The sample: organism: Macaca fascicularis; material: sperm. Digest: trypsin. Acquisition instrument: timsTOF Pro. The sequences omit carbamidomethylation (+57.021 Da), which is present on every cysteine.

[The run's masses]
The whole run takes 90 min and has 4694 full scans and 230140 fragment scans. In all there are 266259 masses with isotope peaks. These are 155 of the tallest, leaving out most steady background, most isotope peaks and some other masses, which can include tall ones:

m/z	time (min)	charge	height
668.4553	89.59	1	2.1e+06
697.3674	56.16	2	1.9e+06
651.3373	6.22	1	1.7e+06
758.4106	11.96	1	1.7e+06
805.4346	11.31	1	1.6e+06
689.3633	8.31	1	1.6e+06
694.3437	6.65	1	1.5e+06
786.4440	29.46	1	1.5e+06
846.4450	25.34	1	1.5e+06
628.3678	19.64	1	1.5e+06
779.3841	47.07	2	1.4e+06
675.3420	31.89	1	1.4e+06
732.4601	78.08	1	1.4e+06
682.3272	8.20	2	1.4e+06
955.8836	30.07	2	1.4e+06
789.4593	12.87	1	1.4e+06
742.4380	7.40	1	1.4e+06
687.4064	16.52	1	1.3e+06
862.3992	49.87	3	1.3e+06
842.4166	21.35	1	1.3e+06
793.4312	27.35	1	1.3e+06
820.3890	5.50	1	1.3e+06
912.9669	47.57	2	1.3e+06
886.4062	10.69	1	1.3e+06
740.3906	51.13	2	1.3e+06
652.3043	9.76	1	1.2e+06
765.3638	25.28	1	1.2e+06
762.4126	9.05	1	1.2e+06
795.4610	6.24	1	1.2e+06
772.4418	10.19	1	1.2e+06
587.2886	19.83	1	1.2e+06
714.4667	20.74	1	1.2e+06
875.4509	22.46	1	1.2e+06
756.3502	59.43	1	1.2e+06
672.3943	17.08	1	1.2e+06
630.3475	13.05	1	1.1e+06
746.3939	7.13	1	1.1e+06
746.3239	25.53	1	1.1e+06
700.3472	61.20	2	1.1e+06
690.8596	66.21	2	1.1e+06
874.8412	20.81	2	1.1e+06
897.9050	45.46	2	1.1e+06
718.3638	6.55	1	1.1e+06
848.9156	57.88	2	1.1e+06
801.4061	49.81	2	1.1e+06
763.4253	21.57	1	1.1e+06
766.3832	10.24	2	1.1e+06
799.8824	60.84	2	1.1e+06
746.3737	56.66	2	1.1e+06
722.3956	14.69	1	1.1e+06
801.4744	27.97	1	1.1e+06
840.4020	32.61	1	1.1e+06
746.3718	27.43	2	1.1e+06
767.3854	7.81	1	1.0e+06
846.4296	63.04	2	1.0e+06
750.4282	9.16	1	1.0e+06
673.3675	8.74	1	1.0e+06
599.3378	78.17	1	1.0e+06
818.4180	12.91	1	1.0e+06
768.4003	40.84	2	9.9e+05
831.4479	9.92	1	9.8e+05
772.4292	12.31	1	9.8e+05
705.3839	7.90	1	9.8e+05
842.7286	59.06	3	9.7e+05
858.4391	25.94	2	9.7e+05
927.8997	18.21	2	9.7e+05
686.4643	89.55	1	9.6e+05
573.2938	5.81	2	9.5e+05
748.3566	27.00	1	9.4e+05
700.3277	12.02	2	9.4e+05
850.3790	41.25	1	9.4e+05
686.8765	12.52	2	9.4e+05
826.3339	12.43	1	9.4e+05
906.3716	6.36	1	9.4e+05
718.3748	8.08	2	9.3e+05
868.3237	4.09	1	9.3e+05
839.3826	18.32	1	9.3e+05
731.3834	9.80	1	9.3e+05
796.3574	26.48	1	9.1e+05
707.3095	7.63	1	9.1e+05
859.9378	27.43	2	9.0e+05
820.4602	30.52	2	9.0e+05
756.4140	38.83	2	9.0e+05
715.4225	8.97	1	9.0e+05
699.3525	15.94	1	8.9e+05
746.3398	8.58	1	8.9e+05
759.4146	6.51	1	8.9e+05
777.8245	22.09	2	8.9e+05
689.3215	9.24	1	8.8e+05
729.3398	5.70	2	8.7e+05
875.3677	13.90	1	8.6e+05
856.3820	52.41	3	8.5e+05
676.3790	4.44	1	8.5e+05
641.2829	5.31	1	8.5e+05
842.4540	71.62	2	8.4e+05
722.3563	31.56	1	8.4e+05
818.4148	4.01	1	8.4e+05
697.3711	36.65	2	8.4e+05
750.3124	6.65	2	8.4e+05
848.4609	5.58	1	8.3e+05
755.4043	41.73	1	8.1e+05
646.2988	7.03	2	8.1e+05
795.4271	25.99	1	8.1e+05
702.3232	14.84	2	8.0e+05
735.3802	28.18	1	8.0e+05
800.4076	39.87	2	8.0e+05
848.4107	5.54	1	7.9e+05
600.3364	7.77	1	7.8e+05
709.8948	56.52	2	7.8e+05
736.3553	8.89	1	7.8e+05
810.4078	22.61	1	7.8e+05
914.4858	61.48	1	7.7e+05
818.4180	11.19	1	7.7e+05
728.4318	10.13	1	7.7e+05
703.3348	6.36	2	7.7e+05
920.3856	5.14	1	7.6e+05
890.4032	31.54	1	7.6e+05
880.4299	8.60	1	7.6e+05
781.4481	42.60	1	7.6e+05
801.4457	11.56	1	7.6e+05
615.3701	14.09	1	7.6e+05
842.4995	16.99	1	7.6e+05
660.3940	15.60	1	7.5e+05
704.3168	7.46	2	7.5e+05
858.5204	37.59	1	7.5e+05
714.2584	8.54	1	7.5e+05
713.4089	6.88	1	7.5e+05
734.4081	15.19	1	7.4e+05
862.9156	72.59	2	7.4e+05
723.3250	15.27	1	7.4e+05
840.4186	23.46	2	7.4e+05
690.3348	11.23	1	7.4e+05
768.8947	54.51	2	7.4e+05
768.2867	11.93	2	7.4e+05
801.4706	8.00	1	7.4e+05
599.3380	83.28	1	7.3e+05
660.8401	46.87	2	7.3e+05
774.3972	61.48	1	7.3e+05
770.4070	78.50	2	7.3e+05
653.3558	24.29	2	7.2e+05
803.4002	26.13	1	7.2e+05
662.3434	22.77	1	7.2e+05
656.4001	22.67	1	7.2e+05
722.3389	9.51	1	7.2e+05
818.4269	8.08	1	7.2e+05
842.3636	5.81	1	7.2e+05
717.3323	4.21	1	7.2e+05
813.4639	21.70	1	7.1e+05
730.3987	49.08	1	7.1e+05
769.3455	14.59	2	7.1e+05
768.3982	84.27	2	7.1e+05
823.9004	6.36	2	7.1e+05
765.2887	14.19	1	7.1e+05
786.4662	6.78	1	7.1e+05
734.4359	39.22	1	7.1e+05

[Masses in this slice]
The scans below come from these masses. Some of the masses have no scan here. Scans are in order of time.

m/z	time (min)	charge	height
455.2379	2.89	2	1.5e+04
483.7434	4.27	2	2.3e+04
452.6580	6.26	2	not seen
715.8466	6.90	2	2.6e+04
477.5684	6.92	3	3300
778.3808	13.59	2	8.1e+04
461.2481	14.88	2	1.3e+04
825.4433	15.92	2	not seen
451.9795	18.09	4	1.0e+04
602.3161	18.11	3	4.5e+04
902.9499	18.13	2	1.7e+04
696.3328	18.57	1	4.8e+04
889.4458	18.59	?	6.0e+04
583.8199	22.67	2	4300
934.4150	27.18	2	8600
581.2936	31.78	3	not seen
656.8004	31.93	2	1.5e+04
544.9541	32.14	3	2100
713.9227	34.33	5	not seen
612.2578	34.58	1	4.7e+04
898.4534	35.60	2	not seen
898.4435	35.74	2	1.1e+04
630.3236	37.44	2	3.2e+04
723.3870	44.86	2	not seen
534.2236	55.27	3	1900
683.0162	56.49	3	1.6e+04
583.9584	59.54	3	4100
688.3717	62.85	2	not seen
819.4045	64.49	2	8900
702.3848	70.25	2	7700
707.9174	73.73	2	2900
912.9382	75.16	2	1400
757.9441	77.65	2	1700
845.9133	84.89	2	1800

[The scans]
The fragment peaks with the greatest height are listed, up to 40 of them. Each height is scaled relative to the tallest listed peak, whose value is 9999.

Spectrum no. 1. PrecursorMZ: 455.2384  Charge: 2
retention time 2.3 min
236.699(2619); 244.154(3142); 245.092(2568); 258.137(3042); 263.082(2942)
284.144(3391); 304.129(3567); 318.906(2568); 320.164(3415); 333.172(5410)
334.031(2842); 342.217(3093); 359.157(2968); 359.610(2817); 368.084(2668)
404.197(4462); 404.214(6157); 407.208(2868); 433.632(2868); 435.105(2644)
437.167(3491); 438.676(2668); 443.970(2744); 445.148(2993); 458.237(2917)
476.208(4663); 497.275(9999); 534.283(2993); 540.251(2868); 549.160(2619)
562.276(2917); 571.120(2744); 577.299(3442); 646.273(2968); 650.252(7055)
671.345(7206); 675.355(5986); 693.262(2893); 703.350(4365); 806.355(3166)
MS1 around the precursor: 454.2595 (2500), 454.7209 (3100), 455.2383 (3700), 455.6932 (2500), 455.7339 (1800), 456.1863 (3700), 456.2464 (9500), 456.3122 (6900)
Proposed peptide: PHISAAEGK
Certainty: 95%
Identified fragments: y3 (333.17) | y4 (404.21) | y6 (562.28) | b6 (577.30) | y7 (675.36)

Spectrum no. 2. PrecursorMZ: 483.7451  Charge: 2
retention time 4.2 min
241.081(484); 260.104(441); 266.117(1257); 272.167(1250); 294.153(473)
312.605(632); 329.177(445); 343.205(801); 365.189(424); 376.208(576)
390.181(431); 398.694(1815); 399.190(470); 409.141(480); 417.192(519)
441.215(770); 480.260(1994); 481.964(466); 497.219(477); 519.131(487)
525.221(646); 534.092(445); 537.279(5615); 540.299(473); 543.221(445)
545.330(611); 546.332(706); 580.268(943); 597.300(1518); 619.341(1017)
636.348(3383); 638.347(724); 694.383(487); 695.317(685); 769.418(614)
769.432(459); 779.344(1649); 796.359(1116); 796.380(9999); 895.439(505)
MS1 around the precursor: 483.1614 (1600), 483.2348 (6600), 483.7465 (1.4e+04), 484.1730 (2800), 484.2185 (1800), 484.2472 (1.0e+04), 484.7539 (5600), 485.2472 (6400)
Proposed peptide: AVCVGHAPR
Certainty: 99%
Identified fragments: int. VC (260.10) | y2 (272.17) | int. VGH (294.15) | y3 (343.21) | int. VGHA (365.19) | y7-NH3(2+) (390.18) | y7(2+) (398.69) | y4 (480.26) | y5 (537.28) | y6 (636.35) | b7 (695.32) | y7-NH3 (779.34) | y7 (796.38) | y8 (895.44)

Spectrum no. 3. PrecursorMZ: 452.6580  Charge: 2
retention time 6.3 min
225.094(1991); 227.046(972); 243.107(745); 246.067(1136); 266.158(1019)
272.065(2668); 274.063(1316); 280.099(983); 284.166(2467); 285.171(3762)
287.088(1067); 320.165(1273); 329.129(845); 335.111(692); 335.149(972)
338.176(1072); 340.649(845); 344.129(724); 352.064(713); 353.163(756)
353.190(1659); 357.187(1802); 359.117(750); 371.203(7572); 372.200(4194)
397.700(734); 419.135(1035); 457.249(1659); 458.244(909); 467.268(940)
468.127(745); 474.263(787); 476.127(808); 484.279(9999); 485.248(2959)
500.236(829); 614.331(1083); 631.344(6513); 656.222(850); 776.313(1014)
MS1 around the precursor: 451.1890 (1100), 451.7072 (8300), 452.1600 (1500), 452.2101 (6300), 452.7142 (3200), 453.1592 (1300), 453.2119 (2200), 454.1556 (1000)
Proposed peptide: VCTDYSC
Certainty: 50%
Identified fragments: nothing assigned

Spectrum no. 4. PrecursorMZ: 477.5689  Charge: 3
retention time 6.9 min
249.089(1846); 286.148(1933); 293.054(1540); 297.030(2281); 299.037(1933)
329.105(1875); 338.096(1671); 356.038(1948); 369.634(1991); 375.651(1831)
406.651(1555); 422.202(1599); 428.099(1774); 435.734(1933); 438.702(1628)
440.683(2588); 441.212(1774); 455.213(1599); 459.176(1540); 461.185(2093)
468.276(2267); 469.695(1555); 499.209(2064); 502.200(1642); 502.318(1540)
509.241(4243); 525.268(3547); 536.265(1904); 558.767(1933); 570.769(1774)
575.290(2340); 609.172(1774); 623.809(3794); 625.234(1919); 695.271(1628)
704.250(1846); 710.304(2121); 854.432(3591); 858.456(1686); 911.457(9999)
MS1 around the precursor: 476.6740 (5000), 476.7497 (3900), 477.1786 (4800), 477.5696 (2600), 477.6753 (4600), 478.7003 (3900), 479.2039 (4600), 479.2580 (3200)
Proposed peptide: SPPTHGQDVHVTR
Certainty: 35%
Identified fragments: y10(2+) (575.29) | y11(2+) (623.81) | y7 (854.43) | y8 (911.46)

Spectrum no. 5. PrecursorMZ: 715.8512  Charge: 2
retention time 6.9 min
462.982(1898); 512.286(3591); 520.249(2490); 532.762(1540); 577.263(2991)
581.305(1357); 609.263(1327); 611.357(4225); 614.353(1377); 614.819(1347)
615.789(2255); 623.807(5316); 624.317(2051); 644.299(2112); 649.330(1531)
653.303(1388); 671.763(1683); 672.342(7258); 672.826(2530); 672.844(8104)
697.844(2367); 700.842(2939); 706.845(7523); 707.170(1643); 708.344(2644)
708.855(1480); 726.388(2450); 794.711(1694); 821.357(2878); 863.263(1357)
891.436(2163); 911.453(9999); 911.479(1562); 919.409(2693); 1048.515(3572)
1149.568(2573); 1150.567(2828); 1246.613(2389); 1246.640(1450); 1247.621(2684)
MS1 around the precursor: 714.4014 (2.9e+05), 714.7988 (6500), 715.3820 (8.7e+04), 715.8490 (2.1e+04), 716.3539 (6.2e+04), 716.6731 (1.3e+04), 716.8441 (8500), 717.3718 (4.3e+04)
Proposed peptide: SPPTHGQDVHVTR
Certainty: 99%
Identified fragments: y4 (512.29) | b5 (520.25) | b6 (577.26) | y5 (611.36) | y11-H2O(2+) (614.82) | y11(2+) (623.81) | y12(2+) (672.34) | y12(2+) iso1 (672.84) | prec-H2O(2+) (706.85) | y6 (726.39) | y8 (911.48) | b9 (919.41) | y9 (1048.52) | y10 (1149.57) | y10 iso1 (1150.57) | y11 (1246.64)

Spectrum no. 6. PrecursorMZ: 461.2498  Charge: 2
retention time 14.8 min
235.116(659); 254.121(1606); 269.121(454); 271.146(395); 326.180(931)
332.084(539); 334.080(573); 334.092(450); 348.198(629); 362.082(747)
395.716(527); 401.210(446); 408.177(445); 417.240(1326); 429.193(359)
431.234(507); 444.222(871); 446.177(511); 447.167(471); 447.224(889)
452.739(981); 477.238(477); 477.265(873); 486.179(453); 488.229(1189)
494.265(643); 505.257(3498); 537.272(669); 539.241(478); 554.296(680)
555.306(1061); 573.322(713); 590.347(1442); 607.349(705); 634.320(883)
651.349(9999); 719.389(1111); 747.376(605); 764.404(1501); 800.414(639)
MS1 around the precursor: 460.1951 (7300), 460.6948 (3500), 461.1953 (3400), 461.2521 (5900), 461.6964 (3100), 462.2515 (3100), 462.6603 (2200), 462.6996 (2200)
Proposed peptide: NRPHLER
Certainty: 95%
Identified fragments: int. PH (235.12) | b2-NH3 (254.12) | b2 (271.15) | y5(2+) (326.18) | int. PHL (348.20) | y6-NH3(2+) (395.72) | y3 (417.24) | prec-NH3(2+) (452.74) | int. PHLE (477.24) | a4 (477.27) | b4-NH3 (488.23) | b4 (505.26) | y4-NH3 (537.27) | y4 (554.30) | y5-NH3 (634.32) | y5 (651.35) | a6 (719.39) | b6 (747.38)

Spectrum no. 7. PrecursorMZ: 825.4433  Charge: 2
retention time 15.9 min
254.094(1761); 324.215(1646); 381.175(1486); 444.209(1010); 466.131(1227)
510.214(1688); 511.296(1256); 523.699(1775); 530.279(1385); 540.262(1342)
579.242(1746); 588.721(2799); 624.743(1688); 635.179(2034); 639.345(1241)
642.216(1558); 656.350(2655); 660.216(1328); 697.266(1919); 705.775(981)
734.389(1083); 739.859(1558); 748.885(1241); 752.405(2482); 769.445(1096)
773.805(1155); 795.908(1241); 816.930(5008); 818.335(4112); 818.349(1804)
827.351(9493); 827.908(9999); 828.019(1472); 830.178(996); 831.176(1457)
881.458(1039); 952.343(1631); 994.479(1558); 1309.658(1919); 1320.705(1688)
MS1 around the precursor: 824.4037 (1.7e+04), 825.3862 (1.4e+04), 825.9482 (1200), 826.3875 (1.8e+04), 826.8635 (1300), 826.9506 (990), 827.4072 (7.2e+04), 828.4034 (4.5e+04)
Proposed peptide: QVLSEVIESHRPQK
Certainty: 60%
Identified fragments: y4-NH3 (511.30) | b5-NH3 (540.26) | b6-NH3 (639.35) | b6 (656.35) | y6 (752.41) | b7 (769.45) | prec-NH3(2+) (816.93) | y7 (881.46)

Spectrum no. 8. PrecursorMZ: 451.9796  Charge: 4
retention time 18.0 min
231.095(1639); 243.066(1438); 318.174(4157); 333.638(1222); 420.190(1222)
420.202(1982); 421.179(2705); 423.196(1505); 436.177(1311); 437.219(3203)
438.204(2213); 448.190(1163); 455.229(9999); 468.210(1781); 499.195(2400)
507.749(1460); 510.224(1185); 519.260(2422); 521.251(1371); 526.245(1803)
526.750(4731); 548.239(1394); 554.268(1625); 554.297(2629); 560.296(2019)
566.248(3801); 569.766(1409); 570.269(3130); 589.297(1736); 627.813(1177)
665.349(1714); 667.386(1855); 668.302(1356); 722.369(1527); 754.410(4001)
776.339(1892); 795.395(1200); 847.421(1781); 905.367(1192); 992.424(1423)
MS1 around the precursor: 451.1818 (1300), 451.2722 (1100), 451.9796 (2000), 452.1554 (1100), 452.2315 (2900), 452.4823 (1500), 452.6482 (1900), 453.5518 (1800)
Proposed peptide: KEEELGHLDSLVHGNK
Certainty: 90%
Identified fragments: y3 (318.17) | int. GHLD (423.20) | y4-H2O (437.22) | y4-NH3 (438.20) | y4 (455.23) | b4-NH3 (499.20) | b9(2+) (526.25) | y5 (554.30) | y10(2+) (560.30) | b10(2+) (569.77) | y6 (667.39) | y7 (754.41)

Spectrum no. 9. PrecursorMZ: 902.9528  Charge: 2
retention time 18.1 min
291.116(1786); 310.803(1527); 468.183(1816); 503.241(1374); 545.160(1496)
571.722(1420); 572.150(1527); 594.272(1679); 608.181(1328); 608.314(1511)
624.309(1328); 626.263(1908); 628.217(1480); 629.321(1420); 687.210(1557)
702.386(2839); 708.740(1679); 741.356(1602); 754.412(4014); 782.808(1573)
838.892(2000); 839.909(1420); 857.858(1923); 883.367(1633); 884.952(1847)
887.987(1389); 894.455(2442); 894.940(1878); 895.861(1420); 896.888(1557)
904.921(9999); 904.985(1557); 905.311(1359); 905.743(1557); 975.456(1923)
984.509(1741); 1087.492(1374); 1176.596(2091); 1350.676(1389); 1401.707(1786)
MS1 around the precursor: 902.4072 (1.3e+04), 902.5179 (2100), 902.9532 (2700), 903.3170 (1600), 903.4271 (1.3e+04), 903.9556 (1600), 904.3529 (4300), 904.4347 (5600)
Proposed peptide: KEEELGHLDSLVHGNK
Certainty: 60%
Identified fragments: b5 (629.32) | y7 (754.41) | prec-NH3(2+) (894.46) | y11 (1176.60) | b12 (1350.68) | y13-NH3 (1401.71)

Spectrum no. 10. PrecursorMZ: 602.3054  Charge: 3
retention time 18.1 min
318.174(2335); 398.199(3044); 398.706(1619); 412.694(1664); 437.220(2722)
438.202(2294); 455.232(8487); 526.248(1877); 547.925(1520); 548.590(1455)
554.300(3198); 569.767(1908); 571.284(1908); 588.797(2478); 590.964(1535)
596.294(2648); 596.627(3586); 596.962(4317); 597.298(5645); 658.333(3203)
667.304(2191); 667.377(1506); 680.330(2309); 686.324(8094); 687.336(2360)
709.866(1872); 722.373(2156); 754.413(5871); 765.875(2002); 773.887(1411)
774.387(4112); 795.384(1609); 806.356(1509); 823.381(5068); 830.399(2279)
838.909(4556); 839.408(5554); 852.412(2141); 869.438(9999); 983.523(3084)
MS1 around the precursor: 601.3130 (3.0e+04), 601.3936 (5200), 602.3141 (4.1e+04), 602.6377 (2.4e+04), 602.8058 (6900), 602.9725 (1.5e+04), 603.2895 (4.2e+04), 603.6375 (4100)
The same neutral mass as scan 8, at another charge and at about the same time. Shared peaks include that scan's b9(2+), b10(2+), y3, y4, y5, y6 and y7.
Proposed peptide: KEEELGHLDSLVHGNK
Certainty: 99%
Identified fragments: y3 (318.17) | y4-H2O (437.22) | y4-NH3 (438.20) | y4 (455.23) | b9(2+) (526.25) | y5 (554.30) | b10(2+) (569.77) | y11(2+) (588.80) | prec-H2O(3+) (596.29) | prec-NH3(3+) (596.63) | prec-NH3(3+) iso1 (596.96) | prec-NH3(3+) iso2 (597.30) | a6 (658.33) | y6 (667.38) | b6 (686.32) | y13(2+) (709.87) | y7 (754.41) | y14-NH3(2+) (765.88) | y14(2+) (774.39) | b7-NH3 (806.36) | b7 (823.38) | y15-NH3(2+) (830.40) | y15(2+) (838.91) | y15(2+) iso1 (839.41) | y8-NH3 (852.41) | y8 (869.44)

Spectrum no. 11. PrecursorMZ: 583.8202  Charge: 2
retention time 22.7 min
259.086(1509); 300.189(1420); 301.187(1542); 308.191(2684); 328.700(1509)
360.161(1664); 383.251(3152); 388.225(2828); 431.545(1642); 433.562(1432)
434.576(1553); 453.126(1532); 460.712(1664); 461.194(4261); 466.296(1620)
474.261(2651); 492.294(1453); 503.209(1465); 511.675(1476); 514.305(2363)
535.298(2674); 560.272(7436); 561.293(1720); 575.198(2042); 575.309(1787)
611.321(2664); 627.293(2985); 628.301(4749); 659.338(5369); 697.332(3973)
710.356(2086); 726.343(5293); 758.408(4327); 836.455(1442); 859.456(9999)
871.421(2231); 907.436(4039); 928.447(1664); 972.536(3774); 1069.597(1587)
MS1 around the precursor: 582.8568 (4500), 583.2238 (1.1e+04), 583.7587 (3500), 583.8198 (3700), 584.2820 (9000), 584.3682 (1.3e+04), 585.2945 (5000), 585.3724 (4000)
Proposed peptide: PPITVVGDVGGR
Certainty: 99%
Identified fragments: int. TVV (300.19) | b3 (308.19) | y4 (388.23) | y11(2+) (535.30) | y6 (560.27) | prec-NH3(2+) (575.31) | y7 (659.34) | y8 (758.41) | y9 (859.46) | y10 (972.54) | y11 (1069.60)

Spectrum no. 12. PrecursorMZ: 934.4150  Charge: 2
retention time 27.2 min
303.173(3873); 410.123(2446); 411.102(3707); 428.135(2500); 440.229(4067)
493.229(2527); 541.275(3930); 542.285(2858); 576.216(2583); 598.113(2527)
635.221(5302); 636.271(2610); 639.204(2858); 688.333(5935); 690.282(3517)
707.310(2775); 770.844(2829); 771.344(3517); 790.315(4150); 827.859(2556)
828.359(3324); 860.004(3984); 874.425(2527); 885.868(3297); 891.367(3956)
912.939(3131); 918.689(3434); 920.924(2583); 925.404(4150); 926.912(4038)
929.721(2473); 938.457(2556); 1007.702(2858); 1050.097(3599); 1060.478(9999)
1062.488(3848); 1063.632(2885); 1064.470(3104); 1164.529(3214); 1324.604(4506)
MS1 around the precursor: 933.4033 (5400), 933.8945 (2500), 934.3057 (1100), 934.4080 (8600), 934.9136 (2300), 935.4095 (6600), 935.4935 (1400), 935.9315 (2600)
Proposed peptide: VNNDTYTGEWFTHQR
Certainty: 99%
Identified fragments: y2 (303.17) | y3 (440.23) | y7-H2O(2+) (493.23) | y4 (541.28) | y5 (688.33) | b6-NH3 (690.28) | b6 (707.31) | y12(2+) (770.84) | y12(2+) iso1 (771.34) | b7-H2O (790.32) | y13(2+) (827.86) | y13(2+) iso1 (828.36) | y6 (874.43) | prec-H2O(2+) (925.40) | y8 (1060.48) | y10 (1324.60)

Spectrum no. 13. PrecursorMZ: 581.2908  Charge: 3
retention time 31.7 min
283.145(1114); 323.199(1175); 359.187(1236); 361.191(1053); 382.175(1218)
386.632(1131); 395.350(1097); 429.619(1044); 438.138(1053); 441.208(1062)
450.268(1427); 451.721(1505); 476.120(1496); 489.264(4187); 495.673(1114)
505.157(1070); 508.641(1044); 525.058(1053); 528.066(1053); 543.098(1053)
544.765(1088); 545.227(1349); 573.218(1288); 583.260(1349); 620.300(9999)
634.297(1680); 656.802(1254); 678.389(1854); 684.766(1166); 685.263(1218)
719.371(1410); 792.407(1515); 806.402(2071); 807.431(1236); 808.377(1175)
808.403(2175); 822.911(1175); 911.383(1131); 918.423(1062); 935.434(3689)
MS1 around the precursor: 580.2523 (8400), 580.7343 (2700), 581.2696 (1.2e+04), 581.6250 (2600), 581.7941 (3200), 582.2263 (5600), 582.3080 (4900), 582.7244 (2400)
Proposed peptide: PIKPNAGEESVMNLDK
Certainty: 90%
Identified fragments: y4 (489.26) | y5 (620.30) | b7 (678.39) | y6 (719.37) | y7 (806.40) | b8 (807.43) | y15(2+) (822.91) | y8-NH3 (918.42)

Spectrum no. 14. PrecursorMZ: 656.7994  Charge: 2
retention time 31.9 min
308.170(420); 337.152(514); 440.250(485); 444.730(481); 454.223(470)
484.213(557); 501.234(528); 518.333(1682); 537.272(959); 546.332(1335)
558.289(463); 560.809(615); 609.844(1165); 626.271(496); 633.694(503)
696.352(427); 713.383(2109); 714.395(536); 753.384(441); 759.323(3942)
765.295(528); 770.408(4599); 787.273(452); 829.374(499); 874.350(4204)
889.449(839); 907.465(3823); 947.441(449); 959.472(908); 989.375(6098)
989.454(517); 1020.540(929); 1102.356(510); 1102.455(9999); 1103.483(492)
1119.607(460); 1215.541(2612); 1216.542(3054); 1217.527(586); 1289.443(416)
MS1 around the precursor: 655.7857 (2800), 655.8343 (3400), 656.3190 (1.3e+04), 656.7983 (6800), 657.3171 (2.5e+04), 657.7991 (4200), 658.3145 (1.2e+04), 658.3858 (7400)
Proposed peptide: PLLDDEEYYR
Certainty: 99%
Identified fragments: y3-NH3 (484.21) | y5 (759.32) | y6 (874.35) | y7 (989.38) | y8 (1102.46) | y9 (1215.54) | y9 iso1 (1216.54)

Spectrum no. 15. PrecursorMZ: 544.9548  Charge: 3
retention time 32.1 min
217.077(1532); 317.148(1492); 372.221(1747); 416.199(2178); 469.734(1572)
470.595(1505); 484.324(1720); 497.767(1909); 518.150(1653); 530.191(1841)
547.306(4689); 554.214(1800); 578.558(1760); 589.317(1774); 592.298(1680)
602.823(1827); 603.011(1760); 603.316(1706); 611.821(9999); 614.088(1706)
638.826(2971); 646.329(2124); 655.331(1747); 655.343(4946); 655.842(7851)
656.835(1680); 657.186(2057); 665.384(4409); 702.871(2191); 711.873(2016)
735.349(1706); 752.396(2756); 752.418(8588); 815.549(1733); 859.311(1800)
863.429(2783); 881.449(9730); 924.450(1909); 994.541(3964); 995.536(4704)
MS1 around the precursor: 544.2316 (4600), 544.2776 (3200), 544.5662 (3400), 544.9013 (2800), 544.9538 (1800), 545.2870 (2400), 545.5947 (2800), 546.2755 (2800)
Proposed peptide: [-17.0265]-QVLSEVIESHRPQK
Certainty: 99%
Identified fragments: y3 (372.22) | y8(2+) (497.77) | y9(2+) (547.31) | y10-H2O(2+) (602.82) | y10-NH3(2+) (603.32) | y10(2+) (611.82) | y11-H2O(2+) (646.33) | y11(2+) (655.34) | y11(2+) iso1 (655.84) | y5 (665.38) | y12-H2O(2+) (702.87) | y12(2+) (711.87) | b7 (752.42) | b8-H2O (863.43) | b8 (881.45) | y8 (994.54) | y8 iso1 (995.54)

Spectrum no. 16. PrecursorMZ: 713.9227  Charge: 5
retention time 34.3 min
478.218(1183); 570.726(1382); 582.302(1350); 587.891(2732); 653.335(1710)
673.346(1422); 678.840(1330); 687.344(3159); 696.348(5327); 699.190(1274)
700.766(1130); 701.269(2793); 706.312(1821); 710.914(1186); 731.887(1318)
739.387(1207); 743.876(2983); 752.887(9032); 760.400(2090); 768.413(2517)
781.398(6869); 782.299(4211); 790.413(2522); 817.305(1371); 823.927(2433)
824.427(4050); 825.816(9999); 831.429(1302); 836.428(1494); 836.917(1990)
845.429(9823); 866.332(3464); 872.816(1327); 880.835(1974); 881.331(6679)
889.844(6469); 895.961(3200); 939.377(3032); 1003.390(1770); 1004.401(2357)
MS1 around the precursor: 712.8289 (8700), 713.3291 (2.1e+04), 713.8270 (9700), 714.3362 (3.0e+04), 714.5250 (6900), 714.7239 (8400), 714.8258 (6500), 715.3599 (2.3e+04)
Proposed peptide: ENAHDK[+43.0058]IRPISSIGQVQSYMEHYCNSSTDR
Certainty: 35%
Identified fragments: y4 (478.22) | b12-H2O(2+) (687.34) | b12(2+) (696.35) | b13-H2O(2+) (743.88) | b13(2+) (752.89) | b14(2+) (781.40) | b15-H2O(2+) (836.43) | b15-NH3(2+) (836.92) | b15(2+) (845.43) | y14-NH3(2+) (880.84)

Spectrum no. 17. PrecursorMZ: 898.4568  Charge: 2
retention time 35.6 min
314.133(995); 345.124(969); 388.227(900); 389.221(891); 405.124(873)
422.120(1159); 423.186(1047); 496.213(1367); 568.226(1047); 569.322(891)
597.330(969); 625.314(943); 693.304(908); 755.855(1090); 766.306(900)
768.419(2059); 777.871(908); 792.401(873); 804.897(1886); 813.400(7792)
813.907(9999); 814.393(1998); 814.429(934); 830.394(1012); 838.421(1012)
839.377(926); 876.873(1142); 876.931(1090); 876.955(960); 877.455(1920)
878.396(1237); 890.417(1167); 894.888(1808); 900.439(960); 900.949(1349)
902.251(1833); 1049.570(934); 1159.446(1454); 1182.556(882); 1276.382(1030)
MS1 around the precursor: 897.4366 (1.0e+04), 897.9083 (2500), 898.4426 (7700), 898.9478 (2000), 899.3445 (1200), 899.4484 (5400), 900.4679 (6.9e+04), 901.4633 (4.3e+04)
Proposed peptide: VAPESLKTYQTFPSGK[+43.0058]
Certainty: 20%
Competing matches: VAPESLK[+43.0058]TYQTFPSGK (10%)
Localization is not certain.
Identified fragments, taking the likeliest candidate: b6 (597.33) | y14-NH3(2+) (804.90) | y14(2+) (813.40) | y14(2+) iso1 (813.91) | y10-NH3 (1182.56)

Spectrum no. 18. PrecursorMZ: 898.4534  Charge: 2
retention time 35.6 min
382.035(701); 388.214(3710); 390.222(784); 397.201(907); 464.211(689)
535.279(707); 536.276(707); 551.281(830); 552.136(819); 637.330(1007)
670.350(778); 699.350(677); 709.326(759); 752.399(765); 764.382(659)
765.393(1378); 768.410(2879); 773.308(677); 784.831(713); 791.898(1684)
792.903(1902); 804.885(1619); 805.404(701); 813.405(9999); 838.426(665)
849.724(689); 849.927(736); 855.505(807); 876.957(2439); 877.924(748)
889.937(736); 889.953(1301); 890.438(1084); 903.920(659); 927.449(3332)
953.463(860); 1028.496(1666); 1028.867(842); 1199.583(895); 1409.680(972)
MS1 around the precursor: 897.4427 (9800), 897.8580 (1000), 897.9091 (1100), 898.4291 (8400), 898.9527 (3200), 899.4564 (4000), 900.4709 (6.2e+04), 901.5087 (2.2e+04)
Proposed peptide: VAPESLK[+43.0058]TYQTFPSGK
Certainty: 90%
Identified fragments: y4 (388.21) | b4 (397.20) | y5 (535.28) | y7 (764.38) | b7 (768.41) | y14-NH3(2+) (804.89) | y14(2+) (813.41) | prec-NH3(2+) (889.94) | prec-NH3(2+) iso1 (890.44) | y8 (927.45) | y9 (1028.50) | y10 (1199.58)

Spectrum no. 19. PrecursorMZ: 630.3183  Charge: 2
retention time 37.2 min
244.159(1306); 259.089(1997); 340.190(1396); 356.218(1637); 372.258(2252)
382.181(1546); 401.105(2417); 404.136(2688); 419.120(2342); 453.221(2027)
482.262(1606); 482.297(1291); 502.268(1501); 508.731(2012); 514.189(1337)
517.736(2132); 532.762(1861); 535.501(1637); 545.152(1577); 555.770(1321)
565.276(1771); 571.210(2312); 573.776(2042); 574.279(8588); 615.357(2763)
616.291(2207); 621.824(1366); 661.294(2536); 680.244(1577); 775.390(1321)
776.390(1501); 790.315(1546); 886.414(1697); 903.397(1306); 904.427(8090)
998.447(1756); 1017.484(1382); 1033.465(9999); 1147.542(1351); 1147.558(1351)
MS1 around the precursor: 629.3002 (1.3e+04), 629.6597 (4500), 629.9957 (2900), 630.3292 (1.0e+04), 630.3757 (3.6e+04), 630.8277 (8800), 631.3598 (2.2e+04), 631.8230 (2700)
Proposed peptide: LLEECWGKPK
Certainty: 99%
Identified fragments: y2 (244.16) | b3 (356.22) | y3 (372.26) | int. CWG (404.14) | int. EEC (419.12) | y8-NH3(2+) (508.73) | y9-NH3(2+) (565.28) | y9(2+) (573.78) | y5 (615.36) | prec-NH3(2+) (621.82) | y6 (775.39) | y7-H2O (886.41) | y7 (904.43) | y8 (1033.47)

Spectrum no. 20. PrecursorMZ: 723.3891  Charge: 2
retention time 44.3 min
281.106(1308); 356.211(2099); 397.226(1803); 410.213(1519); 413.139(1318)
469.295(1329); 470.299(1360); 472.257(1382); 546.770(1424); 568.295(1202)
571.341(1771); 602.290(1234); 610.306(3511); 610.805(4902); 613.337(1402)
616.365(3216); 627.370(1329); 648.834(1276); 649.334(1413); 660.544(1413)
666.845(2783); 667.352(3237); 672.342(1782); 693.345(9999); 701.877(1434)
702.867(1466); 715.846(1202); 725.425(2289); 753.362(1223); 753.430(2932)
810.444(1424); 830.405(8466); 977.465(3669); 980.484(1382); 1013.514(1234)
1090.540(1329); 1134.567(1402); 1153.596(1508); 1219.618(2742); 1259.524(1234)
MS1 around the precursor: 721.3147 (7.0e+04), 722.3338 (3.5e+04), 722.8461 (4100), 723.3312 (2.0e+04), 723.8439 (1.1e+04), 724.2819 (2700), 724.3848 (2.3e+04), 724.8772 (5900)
Proposed peptide: ILELFHGPTGSFK
Certainty: 99%
Identified fragments: b3 (356.21) | b4 (469.30) | y11(2+) (610.31) | y11(2+) iso1 (610.81) | b5 (616.37) | y12(2+) (666.85) | y12(2+) iso1 (667.35) | y7 (693.35) | a6 (725.43) | b6 (753.43) | b7 (810.44) | y8 (830.41) | y9 (977.47) | y10 (1090.54) | b11-H2O (1134.57) | y11 (1219.62)

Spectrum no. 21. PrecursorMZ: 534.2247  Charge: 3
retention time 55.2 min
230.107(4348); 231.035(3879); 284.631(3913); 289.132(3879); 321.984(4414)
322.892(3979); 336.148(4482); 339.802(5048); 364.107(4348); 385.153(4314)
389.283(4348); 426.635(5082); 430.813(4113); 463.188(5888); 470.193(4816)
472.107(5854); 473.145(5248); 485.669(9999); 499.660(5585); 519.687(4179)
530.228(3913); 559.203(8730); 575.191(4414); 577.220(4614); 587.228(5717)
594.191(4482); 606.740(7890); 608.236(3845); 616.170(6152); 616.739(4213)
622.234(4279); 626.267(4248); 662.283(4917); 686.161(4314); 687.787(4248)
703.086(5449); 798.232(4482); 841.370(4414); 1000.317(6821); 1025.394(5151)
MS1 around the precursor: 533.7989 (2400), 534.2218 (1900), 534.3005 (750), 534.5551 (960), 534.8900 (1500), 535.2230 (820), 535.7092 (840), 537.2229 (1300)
Proposed peptide: not identified

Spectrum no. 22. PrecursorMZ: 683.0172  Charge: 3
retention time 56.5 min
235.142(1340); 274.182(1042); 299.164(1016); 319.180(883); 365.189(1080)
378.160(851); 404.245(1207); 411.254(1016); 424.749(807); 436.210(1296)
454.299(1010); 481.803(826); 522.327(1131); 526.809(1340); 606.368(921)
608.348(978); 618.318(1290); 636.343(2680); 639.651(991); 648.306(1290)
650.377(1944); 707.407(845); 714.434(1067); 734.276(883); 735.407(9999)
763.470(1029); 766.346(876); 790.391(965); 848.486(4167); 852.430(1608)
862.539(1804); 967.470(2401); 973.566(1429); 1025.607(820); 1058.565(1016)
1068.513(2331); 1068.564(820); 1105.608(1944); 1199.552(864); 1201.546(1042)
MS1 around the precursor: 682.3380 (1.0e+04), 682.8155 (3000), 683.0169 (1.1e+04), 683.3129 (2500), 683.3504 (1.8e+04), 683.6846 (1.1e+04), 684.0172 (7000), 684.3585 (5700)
Proposed peptide: LHNITGVLMTDSDFVSAVK
Certainty: 99%
Identified fragments: b3 (365.19) | y4 (404.25) | b8(2+) (424.75) | a6 (608.35) | b6-H2O (618.32) | b6 (636.34) | y12-NH3(2+) (648.31) | y6 (650.38) | a7 (707.41) | b7 (735.41) | b8 (848.49) | y8 (852.43) | y9 (967.47) | y10 (1068.51) | y11 (1199.55)

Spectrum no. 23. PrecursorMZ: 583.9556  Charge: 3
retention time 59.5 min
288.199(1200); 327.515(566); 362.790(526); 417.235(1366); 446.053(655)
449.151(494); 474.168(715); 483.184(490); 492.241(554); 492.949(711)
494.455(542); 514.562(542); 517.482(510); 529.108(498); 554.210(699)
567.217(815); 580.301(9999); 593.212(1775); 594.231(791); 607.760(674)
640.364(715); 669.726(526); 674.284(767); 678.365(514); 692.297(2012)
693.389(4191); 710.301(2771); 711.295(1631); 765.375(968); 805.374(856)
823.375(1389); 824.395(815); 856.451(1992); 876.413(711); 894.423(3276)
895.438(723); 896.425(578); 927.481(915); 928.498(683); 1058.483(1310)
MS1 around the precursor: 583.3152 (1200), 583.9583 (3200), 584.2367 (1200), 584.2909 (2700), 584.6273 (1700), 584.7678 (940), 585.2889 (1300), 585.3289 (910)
Proposed peptide: EDQHTVLAYLYEIR
Certainty: 90%
Identified fragments: y2 (288.20) | y4 (580.30) | b6-H2O (692.30) | y5 (693.39) | b6 (710.30) | b7-H2O (805.37) | y6 (856.45) | b8-H2O (876.41) | b8 (894.42) | y7 (927.48)

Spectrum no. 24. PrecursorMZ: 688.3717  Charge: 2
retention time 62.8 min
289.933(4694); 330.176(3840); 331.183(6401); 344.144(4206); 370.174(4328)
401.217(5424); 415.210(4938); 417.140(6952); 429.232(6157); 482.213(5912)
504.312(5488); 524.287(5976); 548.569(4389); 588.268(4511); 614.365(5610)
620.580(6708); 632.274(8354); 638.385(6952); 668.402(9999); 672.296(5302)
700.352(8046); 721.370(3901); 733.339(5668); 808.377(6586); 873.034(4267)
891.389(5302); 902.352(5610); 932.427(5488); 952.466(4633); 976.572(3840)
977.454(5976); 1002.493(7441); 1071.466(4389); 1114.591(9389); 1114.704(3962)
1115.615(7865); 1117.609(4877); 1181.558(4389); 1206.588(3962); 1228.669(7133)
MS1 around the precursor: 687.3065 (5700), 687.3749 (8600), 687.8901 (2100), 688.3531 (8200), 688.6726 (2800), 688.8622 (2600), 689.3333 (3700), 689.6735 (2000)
Proposed peptide: unassigned

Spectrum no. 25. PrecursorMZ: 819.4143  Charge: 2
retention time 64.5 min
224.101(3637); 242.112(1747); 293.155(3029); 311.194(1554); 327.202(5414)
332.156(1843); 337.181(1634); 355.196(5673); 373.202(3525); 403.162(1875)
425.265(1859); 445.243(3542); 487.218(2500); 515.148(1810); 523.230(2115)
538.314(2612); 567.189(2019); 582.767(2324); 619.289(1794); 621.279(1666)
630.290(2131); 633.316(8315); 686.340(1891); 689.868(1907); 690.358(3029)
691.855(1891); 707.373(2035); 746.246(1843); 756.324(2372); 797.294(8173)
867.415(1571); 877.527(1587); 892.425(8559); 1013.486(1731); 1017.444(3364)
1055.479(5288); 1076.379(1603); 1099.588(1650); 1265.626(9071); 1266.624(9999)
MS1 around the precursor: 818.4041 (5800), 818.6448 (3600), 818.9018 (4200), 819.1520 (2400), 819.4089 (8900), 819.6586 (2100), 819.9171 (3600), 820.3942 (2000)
Proposed peptide: ASTLPLYAWINTCK
Certainty: 90%
Identified fragments: b3-H2O (242.11) | b4-H2O (355.20) | b4 (373.20) | int. PLYA (445.24) | y10(2+) (633.32) | y11(2+) (689.87) | y7 (892.43) | y8 (1055.48) | y10 (1265.63) | y10 iso1 (1266.62)

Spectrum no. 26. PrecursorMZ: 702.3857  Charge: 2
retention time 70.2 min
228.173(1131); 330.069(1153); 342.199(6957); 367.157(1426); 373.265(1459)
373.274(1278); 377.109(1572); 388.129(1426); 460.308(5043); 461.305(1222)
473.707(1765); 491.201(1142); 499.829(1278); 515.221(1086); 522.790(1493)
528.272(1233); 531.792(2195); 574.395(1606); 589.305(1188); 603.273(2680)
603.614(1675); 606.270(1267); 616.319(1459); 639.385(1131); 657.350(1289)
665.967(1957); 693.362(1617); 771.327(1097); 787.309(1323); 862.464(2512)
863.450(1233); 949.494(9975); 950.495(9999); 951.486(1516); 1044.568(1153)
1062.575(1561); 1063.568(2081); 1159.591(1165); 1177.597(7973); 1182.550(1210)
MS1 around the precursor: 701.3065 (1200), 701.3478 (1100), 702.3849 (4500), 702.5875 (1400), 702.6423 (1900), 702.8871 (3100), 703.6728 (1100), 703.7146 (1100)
Proposed peptide: LLDLSCEISLLK
Certainty: 99%
Identified fragments: b3 (342.20) | y3 (373.27) | int. SCE (377.11) | y4 (460.31) | y9-H2O(2+) (522.79) | y9(2+) (531.79) | y10(2+) (589.31) | y7 (862.46) | y8 (949.49) | y8 iso1 (950.50) | y9-H2O (1044.57) | y9 (1062.58) | y10-H2O (1159.59) | y10 (1177.60)

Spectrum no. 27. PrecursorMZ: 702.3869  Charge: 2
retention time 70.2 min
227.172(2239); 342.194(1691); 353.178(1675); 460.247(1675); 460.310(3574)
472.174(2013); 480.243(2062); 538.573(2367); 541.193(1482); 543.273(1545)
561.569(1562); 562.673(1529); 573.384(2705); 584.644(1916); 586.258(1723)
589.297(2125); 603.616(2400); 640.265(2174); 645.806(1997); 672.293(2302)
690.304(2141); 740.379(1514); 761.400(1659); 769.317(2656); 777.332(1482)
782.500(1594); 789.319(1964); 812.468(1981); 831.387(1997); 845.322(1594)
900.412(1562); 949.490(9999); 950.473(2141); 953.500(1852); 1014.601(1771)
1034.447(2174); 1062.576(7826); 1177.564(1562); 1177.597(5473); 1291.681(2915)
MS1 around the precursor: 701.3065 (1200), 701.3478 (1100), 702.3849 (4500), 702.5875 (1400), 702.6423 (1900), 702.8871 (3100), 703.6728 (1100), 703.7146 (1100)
The same precursor as scan 26 and at about the same time. The peaks in common include that scan's b3, y4, y8, y9, y10 and y10(2+).
Proposed peptide: LLDLSCEISLLK
Certainty: 90%
Identified fragments: b2 (227.17) | b3 (342.19) | y4 (460.31) | y5 (573.38) | y10(2+) (589.30) | b7 (831.39) | y8 (949.49) | y9 (1062.58) | y10 (1177.60)

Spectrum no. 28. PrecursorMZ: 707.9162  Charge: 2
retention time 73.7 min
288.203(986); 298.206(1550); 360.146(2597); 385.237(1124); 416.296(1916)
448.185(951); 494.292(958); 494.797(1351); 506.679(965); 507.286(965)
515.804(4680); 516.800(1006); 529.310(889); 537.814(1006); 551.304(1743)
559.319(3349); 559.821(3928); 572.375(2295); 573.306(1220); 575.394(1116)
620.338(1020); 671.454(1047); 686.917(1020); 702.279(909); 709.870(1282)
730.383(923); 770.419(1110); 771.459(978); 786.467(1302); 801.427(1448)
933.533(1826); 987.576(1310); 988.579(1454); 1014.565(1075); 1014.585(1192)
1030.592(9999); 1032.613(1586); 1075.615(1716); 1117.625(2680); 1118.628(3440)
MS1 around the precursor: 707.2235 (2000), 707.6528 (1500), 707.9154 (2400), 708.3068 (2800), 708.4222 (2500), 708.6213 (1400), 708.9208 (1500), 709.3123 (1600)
Proposed peptide: ALISPFDVIK[+43.0058]IR
Certainty: 35%
Identified fragments: y2 (288.20) | b3 (298.21) | b4 (385.24) | y8-NH3(2+) (507.29) | y8(2+) (515.80) | y9(2+) (559.32) | y9(2+) iso1 (559.82) | y4 (572.38) | y5 (671.45) | y6 (786.47) | y7 (933.53) | y8 (1030.59) | y9 (1117.63) | y9 iso1 (1118.63)

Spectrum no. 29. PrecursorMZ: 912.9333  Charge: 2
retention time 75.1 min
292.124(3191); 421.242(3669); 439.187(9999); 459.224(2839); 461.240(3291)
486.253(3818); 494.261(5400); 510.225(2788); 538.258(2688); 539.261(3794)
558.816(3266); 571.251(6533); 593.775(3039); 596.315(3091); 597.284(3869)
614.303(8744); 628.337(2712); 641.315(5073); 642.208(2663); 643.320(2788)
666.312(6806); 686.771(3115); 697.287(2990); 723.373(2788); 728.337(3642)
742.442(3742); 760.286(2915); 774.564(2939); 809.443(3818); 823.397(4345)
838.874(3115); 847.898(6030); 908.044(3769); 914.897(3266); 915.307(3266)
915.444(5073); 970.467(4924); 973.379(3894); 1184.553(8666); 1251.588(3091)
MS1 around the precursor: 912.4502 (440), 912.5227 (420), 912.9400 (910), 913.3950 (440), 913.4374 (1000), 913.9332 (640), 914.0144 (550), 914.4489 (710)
Proposed peptide: VISADQPCVDVFYQAL
Certainty: 90%
Identified fragments: int. VDVF (461.24) | b5 (486.25) | y4 (494.26) | int. PCVDV (571.25) | b6-H2O (596.32) | b6-NH3 (597.28) | b6 (614.30) | y5 (641.32) | y6-NH3 (723.37) | b9 (970.47) | b11 (1184.55)

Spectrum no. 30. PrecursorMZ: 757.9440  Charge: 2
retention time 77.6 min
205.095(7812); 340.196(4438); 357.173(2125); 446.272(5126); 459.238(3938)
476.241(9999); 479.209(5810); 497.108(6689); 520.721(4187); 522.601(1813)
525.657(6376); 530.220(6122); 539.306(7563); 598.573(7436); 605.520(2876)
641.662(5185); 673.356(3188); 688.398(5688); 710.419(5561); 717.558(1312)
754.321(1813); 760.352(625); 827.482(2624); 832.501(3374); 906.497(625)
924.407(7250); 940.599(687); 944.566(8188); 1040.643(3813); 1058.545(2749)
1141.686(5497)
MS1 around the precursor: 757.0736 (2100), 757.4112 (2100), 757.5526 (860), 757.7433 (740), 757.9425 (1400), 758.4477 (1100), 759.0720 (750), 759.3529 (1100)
Proposed peptide: FGAVTVISPLELIR
Certainty: 40%
Identified fragments: b2 (205.10) | b5 (476.24) | b7 (688.40) | y7 (827.48) | y8 (940.60)

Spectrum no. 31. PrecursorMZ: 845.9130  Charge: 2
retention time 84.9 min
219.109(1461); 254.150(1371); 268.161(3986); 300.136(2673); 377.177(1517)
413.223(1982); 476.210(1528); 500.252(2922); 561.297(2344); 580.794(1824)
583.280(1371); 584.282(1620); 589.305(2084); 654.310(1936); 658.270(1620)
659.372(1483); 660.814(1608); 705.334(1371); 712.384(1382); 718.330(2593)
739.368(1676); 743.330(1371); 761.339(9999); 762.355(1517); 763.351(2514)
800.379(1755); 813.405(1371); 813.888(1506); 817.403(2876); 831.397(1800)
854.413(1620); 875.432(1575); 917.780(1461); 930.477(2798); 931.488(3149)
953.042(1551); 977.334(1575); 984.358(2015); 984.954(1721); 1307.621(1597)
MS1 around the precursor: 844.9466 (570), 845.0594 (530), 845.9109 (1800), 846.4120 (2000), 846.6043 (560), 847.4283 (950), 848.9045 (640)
Proposed peptide: AFADALEVIPMALSEN
Certainty: 90%
Identified fragments: b2 (219.11) | b5 (476.21) | b7 (718.33) | y7-H2O (743.33) | y7 (761.34) | b8 (817.40) | b9 (930.48) | b9 iso1 (931.49)

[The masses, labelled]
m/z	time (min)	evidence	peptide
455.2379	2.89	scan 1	PHISAAEGK
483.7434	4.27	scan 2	AVCVGHAPR
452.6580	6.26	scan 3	VCTDYSC (uncertain)
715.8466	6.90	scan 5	SPPTHGQDVHVTR
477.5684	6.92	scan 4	SPPTHGQDVHVTR (only a guess)
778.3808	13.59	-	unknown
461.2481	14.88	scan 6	NRPHLER
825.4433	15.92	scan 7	QVLSEVIESHRPQK (uncertain)
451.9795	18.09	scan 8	KEEELGHLDSLVHGNK
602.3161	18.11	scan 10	KEEELGHLDSLVHGNK
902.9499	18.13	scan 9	KEEELGHLDSLVHGNK (uncertain)
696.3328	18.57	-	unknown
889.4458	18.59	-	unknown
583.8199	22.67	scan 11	PPITVVGDVGGR
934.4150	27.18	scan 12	VNNDTYTGEWFTHQR
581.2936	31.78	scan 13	PIKPNAGEESVMNLDK
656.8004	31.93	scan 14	PLLDDEEYYR
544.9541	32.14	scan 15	[-17.0265]-QVLSEVIESHRPQK
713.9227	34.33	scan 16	ENAHDK[+43.0058]IRPISSIGQVQSYMEHYCNSSTDR (only a guess)
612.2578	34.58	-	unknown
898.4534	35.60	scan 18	VAPESLK[+43.0058]TYQTFPSGK
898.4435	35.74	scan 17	VAPESLKTYQTFPSGK[+43.0058] (only a guess)
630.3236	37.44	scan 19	LLEECWGKPK
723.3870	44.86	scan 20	ILELFHGPTGSFK
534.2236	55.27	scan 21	unknown
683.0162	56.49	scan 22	LHNITGVLMTDSDFVSAVK
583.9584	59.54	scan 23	EDQHTVLAYLYEIR
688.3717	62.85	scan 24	unknown
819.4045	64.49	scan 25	ASTLPLYAWINTCK
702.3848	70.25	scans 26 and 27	LLDLSCEISLLK
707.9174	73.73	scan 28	ALISPFDVIK[+43.0058]IR (only a guess)
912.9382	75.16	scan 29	VISADQPCVDVFYQAL
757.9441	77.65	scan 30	FGAVTVISPLELIR (only a guess)
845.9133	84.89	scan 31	AFADALEVIPMALSEN